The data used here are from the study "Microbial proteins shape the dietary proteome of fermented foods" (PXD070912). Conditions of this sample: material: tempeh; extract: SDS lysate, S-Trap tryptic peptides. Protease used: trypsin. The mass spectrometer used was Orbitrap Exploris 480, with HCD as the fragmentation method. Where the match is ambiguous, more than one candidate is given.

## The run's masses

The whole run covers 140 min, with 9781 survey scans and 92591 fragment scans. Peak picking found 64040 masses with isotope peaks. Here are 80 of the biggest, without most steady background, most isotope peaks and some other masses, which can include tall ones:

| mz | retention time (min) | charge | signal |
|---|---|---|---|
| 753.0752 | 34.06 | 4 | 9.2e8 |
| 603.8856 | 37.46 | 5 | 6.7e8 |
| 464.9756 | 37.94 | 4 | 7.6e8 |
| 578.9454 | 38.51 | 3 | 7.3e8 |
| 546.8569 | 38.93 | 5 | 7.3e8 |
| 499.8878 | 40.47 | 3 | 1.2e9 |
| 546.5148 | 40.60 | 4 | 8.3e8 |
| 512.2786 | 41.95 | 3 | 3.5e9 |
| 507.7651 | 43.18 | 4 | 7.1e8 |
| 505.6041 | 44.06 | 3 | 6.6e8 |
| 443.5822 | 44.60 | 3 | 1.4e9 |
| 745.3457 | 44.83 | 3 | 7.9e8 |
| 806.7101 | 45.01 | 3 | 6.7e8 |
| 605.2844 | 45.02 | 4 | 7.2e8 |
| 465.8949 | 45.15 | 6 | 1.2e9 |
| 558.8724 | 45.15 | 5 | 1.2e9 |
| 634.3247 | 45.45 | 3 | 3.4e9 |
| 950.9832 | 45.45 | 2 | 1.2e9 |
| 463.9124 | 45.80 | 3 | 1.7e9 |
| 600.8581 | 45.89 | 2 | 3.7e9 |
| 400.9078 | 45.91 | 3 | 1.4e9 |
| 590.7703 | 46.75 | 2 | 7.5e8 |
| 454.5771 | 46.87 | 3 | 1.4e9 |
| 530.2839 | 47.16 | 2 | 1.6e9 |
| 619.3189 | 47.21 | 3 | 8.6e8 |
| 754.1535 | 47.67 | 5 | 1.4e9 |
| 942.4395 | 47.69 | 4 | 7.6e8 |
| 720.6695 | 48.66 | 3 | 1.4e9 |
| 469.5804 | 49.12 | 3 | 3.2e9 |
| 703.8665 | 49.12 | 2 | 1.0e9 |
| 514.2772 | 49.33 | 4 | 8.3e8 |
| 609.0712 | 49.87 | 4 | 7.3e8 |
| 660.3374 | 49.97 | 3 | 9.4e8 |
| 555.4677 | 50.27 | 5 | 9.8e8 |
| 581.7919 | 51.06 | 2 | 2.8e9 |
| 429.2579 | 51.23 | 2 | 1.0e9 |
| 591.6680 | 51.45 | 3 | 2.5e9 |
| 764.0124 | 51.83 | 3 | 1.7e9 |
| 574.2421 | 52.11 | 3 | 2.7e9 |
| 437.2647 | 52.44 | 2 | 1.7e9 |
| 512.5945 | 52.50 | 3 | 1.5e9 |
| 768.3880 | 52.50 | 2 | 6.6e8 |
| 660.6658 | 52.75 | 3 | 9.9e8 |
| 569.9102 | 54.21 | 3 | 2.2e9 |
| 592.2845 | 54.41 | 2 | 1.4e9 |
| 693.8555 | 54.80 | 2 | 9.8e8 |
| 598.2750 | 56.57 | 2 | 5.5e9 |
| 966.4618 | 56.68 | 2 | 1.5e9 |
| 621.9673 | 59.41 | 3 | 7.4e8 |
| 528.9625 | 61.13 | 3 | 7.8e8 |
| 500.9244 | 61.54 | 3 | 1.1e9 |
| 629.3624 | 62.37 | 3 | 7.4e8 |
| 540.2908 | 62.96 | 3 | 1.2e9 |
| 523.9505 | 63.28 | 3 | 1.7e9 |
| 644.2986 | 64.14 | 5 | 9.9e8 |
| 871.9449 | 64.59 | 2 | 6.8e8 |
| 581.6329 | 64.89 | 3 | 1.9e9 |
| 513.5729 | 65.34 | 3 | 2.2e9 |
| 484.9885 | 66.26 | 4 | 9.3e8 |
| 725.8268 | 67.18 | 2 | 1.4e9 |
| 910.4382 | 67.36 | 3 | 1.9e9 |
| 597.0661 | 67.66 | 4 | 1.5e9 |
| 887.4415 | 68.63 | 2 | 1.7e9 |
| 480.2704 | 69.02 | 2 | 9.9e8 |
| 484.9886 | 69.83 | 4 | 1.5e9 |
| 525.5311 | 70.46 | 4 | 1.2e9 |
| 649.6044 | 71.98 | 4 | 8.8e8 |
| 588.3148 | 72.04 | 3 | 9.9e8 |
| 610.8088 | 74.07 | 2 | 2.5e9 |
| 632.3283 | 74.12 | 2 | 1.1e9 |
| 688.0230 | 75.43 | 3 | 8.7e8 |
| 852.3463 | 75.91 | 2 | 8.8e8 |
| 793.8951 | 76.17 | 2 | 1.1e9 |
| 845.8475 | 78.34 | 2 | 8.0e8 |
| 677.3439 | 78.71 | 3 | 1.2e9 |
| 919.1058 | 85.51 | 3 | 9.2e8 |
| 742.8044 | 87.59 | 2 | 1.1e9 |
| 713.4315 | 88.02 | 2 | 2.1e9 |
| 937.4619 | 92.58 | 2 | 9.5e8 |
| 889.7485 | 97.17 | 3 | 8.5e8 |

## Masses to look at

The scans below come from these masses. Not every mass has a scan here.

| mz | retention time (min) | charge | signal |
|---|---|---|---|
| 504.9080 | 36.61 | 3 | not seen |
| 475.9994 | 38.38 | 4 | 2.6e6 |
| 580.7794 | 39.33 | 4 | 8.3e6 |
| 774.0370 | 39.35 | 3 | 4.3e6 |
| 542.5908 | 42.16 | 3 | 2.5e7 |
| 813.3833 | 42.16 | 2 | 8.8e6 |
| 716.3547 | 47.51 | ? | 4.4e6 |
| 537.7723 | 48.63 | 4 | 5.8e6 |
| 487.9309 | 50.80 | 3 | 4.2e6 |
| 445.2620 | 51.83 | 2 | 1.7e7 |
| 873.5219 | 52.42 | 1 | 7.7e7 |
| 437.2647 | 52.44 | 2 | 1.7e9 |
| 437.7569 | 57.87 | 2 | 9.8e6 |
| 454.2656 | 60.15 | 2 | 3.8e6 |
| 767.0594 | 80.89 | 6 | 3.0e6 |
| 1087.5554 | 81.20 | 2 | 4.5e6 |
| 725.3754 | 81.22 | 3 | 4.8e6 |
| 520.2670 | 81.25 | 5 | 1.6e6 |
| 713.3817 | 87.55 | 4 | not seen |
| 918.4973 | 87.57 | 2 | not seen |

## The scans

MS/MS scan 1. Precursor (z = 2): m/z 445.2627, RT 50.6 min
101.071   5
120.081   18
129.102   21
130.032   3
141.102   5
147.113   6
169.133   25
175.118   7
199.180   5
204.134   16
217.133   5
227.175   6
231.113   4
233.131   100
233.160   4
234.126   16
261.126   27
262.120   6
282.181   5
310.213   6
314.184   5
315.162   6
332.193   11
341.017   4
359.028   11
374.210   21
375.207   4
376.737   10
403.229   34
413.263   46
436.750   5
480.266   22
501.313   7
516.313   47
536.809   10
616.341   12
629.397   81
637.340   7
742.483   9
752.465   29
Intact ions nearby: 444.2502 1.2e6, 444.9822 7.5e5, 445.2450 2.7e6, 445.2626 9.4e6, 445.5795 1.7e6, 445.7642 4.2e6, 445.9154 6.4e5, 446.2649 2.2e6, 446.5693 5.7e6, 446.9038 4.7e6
Proposed sequence: M[+15.9949]IIIAQGK
Estimated confidence: 99%
Fragment matches:
147.11 → y1
204.13 → y2
332.19 → y3
403.23 → y4
516.31 → y5
629.40 → y6
742.48 → y7
261.13 → b2
374.21 → b3
129.10 → y1-H2O
314.18 → y3-H2O
315.16 → y3-NH3
310.21 → b3-CH4SO
233.13 → a2
413.26 → parent-CH4SO++
436.75 → parent-NH3++
199.18 → int(II-CO)
227.18 → int(II)
101.07 → immonium Q

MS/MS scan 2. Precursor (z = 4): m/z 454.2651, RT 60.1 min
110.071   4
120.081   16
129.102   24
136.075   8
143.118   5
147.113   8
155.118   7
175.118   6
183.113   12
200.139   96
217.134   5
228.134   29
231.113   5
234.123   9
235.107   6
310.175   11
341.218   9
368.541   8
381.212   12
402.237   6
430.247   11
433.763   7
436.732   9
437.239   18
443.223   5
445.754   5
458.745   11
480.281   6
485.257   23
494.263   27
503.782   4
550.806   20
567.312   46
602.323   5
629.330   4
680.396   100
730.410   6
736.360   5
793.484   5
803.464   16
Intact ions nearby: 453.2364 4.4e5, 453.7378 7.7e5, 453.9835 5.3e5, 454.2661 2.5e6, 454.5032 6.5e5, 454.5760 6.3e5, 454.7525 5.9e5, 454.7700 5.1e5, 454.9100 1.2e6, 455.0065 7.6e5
Proposed sequence: none found

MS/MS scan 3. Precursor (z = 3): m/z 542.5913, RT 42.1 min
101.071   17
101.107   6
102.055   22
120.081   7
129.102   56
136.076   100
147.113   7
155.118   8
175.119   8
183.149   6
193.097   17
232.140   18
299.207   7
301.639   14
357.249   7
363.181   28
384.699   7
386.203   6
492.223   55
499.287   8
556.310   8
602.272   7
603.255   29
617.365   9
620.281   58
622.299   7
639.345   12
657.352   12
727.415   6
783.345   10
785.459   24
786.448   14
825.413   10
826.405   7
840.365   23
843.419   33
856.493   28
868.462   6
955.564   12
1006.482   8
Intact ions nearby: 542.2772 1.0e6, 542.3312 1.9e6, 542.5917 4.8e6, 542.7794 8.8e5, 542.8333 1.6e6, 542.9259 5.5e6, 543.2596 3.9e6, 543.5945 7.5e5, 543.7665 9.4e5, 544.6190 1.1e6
Proposed sequence: KEQLGTEGYQEMGR
Estimated confidence: 99%
Fragment matches:
175.12 → y1
232.14 → y2
363.18 → y3
492.22 → y4
620.28 → y5
783.35 → y6
840.37 → y7
386.20 → b3
499.29 → b4
556.31 → b5
657.35 → b6
843.42 → b8
1006.48 → b9
602.27 → y5-H2O
603.26 → y5-NH3
301.64 → y5-H2O++
639.35 → b6-H2O
384.70 → b7-H2O++
825.41 → b8-H2O
101.11 → a1
101.07 → immonium Q
102.06 → immonium E
136.08 → immonium Y

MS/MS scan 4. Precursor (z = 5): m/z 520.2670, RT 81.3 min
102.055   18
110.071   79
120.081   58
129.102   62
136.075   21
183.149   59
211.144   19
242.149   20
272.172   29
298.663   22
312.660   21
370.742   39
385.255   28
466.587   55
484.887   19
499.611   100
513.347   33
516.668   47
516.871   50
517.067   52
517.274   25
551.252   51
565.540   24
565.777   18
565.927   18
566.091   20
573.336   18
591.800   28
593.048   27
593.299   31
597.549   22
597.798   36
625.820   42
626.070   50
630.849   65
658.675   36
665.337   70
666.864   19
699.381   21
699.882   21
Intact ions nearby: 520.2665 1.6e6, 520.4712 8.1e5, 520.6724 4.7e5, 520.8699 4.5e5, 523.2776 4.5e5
Proposed sequence: PIEFHSFQDVHDLYEGGIKLPR
Estimated confidence: 90%
Fragment matches:
272.17 → y2
385.26 → y3
513.35 → y4
370.74 → y7++
573.34 → y10++
630.85 → y11++
699.38 → y12++
466.59 → y12+++
499.61 → y13+++
658.68 → y17+++
211.14 → b2
312.66 → b5++
551.25 → b9++
484.89 → b12+++
183.15 → a2
516.67 → parent-H2O^5
102.06 → immonium E
110.07 → immonium H
120.08 → immonium F
136.08 → immonium Y
516.87 → parent-H2O^5 M+1
517.07 → parent-H2O^5 M+2
699.88 → y12++ M+1

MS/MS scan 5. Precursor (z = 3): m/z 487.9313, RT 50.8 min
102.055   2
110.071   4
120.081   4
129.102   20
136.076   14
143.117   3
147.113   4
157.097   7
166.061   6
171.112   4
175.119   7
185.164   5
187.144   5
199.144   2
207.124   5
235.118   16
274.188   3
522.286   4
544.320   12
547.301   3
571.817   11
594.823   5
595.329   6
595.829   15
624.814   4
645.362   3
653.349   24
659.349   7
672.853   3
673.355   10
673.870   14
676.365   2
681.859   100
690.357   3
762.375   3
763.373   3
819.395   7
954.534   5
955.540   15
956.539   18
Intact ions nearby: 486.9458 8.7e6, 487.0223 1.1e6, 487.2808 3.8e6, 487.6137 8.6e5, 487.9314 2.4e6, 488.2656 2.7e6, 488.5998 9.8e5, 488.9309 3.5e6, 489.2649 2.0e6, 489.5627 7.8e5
Proposed sequence: VGYVRDIDGNVVR
Estimated confidence: 99%
Fragment matches:
175.12 → y1
274.19 → y2
544.32 → y5
659.35 → y6
522.29 → y9++
571.82 → y10++
653.35 → y11++
681.86 → y12++
157.10 → b2
690.36 → b6
672.85 → y12-H2O++
129.10 → a2
199.14 → int(VV)
136.08 → immonium Y

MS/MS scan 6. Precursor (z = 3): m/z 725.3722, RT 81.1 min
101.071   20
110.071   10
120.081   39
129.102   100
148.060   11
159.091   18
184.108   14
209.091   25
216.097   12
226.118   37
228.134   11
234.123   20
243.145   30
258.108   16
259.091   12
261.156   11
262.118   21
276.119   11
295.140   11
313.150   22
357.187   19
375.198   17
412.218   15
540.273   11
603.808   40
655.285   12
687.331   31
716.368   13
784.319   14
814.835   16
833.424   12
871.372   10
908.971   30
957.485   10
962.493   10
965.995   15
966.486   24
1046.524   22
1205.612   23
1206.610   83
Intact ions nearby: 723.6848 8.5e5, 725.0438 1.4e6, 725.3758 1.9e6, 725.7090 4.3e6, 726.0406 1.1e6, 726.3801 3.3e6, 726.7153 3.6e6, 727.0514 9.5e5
Proposed sequence: NFLAGSKDNVISQIPSQVQE
Estimated confidence: 90%
Fragment matches:
148.06 → y1
276.12 → y2
687.33 → y6
262.12 → b2
375.20 → b3
1046.52 → b10
258.11 → y2-H2O
259.09 → y2-NH3
357.19 → b3-H2O
234.12 → a2
216.10 → int(AGS)
295.14 → int(PSQ-H2O)
313.15 → int(PSQ)
412.22 → int(PSQV)
540.27 → int(PSQVQ)
101.07 → immonium Q
120.08 → immonium F

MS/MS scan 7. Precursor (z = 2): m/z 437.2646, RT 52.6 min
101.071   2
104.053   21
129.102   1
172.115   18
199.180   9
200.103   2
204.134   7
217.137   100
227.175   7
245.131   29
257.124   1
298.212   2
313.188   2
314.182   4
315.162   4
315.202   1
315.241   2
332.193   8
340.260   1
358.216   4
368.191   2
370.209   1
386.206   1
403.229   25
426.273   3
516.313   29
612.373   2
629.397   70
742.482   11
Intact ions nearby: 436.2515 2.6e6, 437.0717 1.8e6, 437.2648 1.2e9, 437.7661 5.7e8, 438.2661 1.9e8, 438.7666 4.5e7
Compared with scan 1, this peptide measures about 16.00 Da lighter. Shared peaks include that scan's y2, y3, y4, y5, y6 and y7. Shifted by that mass: that scan's b2 to 245.13, b3 to 358.22.
Proposed sequence: MIIIAQGK
Estimated confidence: 99%
Fragment matches:
204.13 → y2
332.19 → y3
403.23 → y4
516.31 → y5
629.40 → y6
315.20 → y6++
742.48 → y7
245.13 → b2
358.22 → b3
129.10 → y1-H2O
314.18 → y3-H2O
315.16 → y3-NH3
386.21 → y4-NH3
612.37 → y6-NH3
217.14 → a2
199.18 → int(II-CO)
200.10 → int(AQ)
227.18 → int(II)
257.12 → int(AQG)
298.21 → int(IIA)
313.19 → int(IAQ)
340.26 → int(III)
370.21 → int(IAQG)
426.27 → int(IIAQ)
101.07 → immonium Q
104.05 → immonium M

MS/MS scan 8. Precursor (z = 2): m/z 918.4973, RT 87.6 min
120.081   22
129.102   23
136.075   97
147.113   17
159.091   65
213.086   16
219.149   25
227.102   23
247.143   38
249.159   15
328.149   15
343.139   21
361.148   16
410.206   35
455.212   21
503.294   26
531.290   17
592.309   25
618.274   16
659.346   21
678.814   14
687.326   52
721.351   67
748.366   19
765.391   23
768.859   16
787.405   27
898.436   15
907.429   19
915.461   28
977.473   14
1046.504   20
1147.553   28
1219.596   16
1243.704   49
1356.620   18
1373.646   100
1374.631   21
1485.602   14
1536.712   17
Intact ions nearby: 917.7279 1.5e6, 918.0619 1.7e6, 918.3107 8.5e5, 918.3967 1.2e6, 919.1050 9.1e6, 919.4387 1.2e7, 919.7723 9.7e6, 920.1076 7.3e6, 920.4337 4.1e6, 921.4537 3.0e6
Proposed sequence: LYGASTPVLQLTPSNFK
Estimated confidence: 60%
Fragment matches:
147.11 → y1
592.31 → y5
1243.70 → y11
129.10 → y1-H2O
249.16 → a2
120.08 → immonium F
136.08 → immonium Y

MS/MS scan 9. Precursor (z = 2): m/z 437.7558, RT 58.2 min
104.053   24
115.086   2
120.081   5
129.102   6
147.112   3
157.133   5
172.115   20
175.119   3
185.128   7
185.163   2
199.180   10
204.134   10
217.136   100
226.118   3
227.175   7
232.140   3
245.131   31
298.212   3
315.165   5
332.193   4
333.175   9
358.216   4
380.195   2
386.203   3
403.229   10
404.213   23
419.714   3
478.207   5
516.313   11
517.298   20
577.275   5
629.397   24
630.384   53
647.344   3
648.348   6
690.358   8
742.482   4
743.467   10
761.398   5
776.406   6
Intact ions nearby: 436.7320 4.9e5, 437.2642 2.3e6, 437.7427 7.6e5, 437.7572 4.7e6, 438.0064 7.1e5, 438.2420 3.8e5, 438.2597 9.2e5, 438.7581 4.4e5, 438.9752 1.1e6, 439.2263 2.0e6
Against scan 7, this peptide measures about 0.98 Da heavier. The peaks in common include that scan's b2, b3 and y2. Moved by the same mass: scan 7's y3 to 333.18, y4 to 404.21, y5 to 517.30, y6 to 630.38, y7 to 743.47.
Proposed sequence: MIIIAQ[+0.9840]GK
Estimated confidence: 95%
Fragment matches:
147.11 → y1
204.13 → y2
333.18 → y3
404.21 → y4
517.30 → y5
630.38 → y6
743.47 → y7
245.13 → b2
358.22 → b3
129.10 → y1-H2O
315.17 → y3-H2O
386.20 → y4-H2O
217.14 → a2
157.13 → int(IA-CO)
185.13 → int(IA)
199.18 → int(II-CO)
227.18 → int(II)
298.21 → int(IIA)
104.05 → immonium M

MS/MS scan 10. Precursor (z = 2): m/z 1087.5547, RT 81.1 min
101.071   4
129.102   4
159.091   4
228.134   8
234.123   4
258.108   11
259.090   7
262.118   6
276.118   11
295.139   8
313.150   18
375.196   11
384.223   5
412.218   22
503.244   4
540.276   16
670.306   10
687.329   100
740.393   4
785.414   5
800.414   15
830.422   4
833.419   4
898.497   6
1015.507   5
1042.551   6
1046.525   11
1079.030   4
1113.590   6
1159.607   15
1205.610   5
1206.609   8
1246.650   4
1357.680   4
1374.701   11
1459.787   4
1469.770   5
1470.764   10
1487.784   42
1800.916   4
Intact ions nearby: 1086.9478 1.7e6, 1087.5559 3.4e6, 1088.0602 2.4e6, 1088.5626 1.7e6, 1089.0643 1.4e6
Same neutral mass as scan 6, in a different charge state and at about the same time. Recurring here: scan 6's b2, b10, y2 and y6.
Proposed sequence: NFLAGSKDNVISQIPSQVQE
Estimated confidence: 99%
Fragment matches:
276.12 → y2
503.24 → y4
687.33 → y6
800.41 → y7
1015.51 → y9
262.12 → b2
833.42 → b8
1046.53 → b10
1159.61 → b11
1246.65 → b12
1374.70 → b13
1487.78 → b14
258.11 → y2-H2O
259.09 → y2-NH3
670.31 → y6-NH3
1357.68 → b13-NH3
1469.77 → b14-H2O
1470.76 → b14-NH3
234.12 → a2
1459.79 → a14
228.13 → int(QV)
295.14 → int(PSQ-H2O)
313.15 → int(PSQ)
412.22 → int(PSQV)
540.28 → int(PSQVQ)
101.07 → immonium Q

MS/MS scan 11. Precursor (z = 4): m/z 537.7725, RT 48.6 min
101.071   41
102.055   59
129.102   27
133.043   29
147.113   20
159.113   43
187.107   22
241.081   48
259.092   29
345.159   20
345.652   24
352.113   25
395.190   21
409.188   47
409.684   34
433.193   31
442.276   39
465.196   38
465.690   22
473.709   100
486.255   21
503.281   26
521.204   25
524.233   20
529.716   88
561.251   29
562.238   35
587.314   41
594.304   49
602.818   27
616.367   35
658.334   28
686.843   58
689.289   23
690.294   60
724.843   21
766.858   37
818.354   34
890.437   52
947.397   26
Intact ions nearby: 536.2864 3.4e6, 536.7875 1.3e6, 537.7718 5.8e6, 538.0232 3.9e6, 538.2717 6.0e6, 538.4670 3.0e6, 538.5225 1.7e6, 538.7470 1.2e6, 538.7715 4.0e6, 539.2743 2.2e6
Proposed sequence: TRTDLLSREDQGC[+57.0215]IQVEK
Estimated confidence: 90%
Fragment matches:
147.11 → y1
503.28 → y4
616.37 → y5
724.84 → y12++
587.31 → b5
594.30 → b10++
658.33 → b11++
686.84 → b12++
766.86 → b13++
129.10 → y1-H2O
486.26 → y4-NH3
101.07 → immonium Q
102.06 → immonium E
133.04 → immonium C(cam)

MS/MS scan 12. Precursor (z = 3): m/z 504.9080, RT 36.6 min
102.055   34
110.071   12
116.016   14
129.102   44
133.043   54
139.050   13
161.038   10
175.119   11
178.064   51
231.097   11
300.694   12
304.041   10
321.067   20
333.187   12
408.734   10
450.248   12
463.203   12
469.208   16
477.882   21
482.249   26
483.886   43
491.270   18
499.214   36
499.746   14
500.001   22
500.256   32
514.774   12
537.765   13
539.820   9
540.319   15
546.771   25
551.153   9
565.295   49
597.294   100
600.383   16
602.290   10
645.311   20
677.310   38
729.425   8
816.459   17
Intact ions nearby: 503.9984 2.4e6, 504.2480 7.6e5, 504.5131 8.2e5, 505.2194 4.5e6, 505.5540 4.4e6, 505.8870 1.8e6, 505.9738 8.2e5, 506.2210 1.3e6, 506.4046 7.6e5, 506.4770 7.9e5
Proposed sequence: C[+57.0215]RTEM[+15.9949]SELRSPK selected as M+3
Estimated confidence: 90%
Fragment matches:
600.38 → y5
300.69 → y5++
729.43 → y6
816.46 → y7
408.73 → y7++
482.25 → y8++
546.77 → y9++
597.29 → y10++
129.10 → y1-H2O
450.25 → y8-CH4SO++
514.77 → y9-CH4SO++
537.77 → y9-H2O++
565.30 → y10-CH4SO++
133.04 → a1
102.06 → immonium E

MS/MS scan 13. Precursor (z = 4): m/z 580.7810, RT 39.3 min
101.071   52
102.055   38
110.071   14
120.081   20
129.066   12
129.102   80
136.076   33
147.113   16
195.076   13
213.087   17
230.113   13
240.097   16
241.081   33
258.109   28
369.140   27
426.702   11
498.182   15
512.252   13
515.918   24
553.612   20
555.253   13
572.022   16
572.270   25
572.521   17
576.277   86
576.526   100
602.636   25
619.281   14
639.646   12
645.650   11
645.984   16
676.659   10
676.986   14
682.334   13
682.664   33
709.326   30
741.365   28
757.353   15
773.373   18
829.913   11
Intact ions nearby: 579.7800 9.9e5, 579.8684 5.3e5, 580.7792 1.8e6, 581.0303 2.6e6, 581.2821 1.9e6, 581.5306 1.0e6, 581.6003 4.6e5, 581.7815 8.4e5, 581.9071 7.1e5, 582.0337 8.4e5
Proposed sequence: QEQEFLKYQQEQGGHQSQK
Estimated confidence: 90%
Fragment matches:
147.11 → y1
741.37 → y7
709.33 → y12++
773.37 → y13++
515.92 → y13+++
829.91 → y14++
553.61 → y14+++
602.64 → y15+++
645.65 → y16+++
258.11 → b2
129.10 → y1-H2O
426.70 → y8-NH3++
555.25 → y10-NH3++
619.28 → y11-NH3++
240.10 → b2-H2O
241.08 → b2-NH3
369.14 → b3-NH3
498.18 → b4-NH3
757.35 → b6-H2O
101.07 → a1
230.11 → a2
576.28 → parent-H2O++++
576.53 → parent-NH3++++
102.06 → immonium E
110.07 → immonium H
120.08 → immonium F
136.08 → immonium Y
645.98 → y16+++ M+1

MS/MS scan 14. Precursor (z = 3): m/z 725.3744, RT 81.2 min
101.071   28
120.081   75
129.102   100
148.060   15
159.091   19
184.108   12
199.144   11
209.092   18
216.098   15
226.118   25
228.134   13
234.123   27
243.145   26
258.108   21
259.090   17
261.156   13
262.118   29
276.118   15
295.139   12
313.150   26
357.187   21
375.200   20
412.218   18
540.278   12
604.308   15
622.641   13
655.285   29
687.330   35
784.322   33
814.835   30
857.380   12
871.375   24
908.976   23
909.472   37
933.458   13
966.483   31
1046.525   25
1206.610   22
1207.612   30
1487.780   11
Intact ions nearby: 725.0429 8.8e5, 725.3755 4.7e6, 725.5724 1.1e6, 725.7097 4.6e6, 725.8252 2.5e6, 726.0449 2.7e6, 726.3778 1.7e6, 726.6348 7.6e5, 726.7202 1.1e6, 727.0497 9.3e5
The same neutral mass as scan 10, at another charge and at about the same time. Shared peaks include that scan's b2, b10, b14, y2 and y6.
Proposed sequence: NFLAGSKDNVISQIPSQVQE
Estimated confidence: 90%
Fragment matches:
148.06 → y1
276.12 → y2
687.33 → y6
262.12 → b2
375.20 → b3
1046.53 → b10
1487.78 → b14
258.11 → y2-H2O
259.09 → y2-NH3
357.19 → b3-H2O
234.12 → a2
216.10 → int(AGS)
295.14 → int(PSQ-H2O)
313.15 → int(PSQ)
412.22 → int(PSQV)
540.28 → int(PSQVQ)
101.07 → immonium Q
120.08 → immonium F

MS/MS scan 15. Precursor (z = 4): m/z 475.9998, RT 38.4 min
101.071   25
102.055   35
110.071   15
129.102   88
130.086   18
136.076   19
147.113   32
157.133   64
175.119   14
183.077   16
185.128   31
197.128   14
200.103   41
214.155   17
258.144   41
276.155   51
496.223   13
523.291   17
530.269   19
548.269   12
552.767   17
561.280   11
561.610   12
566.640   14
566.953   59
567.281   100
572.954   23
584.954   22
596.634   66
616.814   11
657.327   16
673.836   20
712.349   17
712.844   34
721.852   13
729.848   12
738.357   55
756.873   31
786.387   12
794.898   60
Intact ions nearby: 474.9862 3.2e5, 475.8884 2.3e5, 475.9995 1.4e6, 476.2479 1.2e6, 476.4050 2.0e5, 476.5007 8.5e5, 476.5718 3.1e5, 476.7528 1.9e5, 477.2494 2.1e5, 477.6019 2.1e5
Proposed sequence: LAQIENKLSERNNDEK
Estimated confidence: 99%
Fragment matches:
147.11 → y1
276.16 → y2
496.22 → y8++
552.77 → y9++
616.81 → y10++
673.84 → y11++
738.36 → y12++
794.90 → y13++
530.27 → y13+++
572.95 → y14+++
596.63 → y15+++
185.13 → b2
129.10 → y1-H2O
130.09 → y1-NH3
258.14 → y2-H2O
729.85 → y12-NH3++
786.39 → y13-NH3++
157.13 → a2
200.10 → int(AQ)
101.07 → immonium Q
102.06 → immonium E

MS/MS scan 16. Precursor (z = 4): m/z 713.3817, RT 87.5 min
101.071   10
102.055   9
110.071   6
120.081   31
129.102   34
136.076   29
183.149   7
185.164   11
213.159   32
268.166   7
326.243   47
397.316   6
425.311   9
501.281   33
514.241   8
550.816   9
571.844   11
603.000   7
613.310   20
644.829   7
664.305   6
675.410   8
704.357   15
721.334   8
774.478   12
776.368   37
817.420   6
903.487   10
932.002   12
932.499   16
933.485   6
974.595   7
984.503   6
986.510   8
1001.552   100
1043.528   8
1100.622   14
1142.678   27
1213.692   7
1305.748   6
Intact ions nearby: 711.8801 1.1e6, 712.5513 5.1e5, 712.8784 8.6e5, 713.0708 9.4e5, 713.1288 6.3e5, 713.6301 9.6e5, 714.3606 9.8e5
Proposed sequence: VHNYVYPIGPGGAAFYPATVVVDSVKK selected as M+2
Estimated confidence: 90%
Fragment matches:
675.41 → y6
774.48 → y7
974.60 → y9
1142.68 → y11
571.84 → y11++
1305.75 → y12
903.49 → y18++
932.00 → y19++
514.24 → b4
613.31 → b5
776.37 → b6
986.51 → b8
1043.53 → b9
129.10 → y1-H2O
268.17 → int(PIG)
110.07 → immonium H
120.08 → immonium F
136.08 → immonium Y
932.50 → y19++ M+1

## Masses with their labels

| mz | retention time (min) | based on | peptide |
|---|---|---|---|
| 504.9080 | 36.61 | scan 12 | C[+57.0215]RTEM[+15.9949]SELRSPK selected as M+3 |
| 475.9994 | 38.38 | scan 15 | LAQIENKLSERNNDEK |
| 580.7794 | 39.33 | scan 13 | QEQEFLKYQQEQGGHQSQK |
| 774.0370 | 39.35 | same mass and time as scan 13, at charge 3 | QEQEFLKYQQEQGGHQSQK |
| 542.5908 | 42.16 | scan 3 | KEQLGTEGYQEMGR |
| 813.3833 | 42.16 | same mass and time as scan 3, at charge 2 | KEQLGTEGYQEMGR |
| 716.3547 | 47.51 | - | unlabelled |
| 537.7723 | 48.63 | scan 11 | TRTDLLSREDQGC[+57.0215]IQVEK |
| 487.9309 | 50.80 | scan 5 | VGYVRDIDGNVVR |
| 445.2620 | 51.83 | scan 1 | M[+15.9949]IIIAQGK |
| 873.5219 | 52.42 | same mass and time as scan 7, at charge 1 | MIIIAQGK |
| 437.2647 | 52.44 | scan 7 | MIIIAQGK |
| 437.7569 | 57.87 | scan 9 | MIIIAQ[+0.9840]GK |
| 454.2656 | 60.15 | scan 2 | unlabelled |
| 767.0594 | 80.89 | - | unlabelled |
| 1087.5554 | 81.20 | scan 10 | NFLAGSKDNVISQIPSQVQE |
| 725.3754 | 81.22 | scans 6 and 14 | NFLAGSKDNVISQIPSQVQE |
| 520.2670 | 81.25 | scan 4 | PIEFHSFQDVHDLYEGGIKLPR |
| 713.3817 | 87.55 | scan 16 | VHNYVYPIGPGGAAFYPATVVVDSVKK selected as M+2 |
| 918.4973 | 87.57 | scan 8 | LYGASTPVLQLTPSNFK (uncertain) |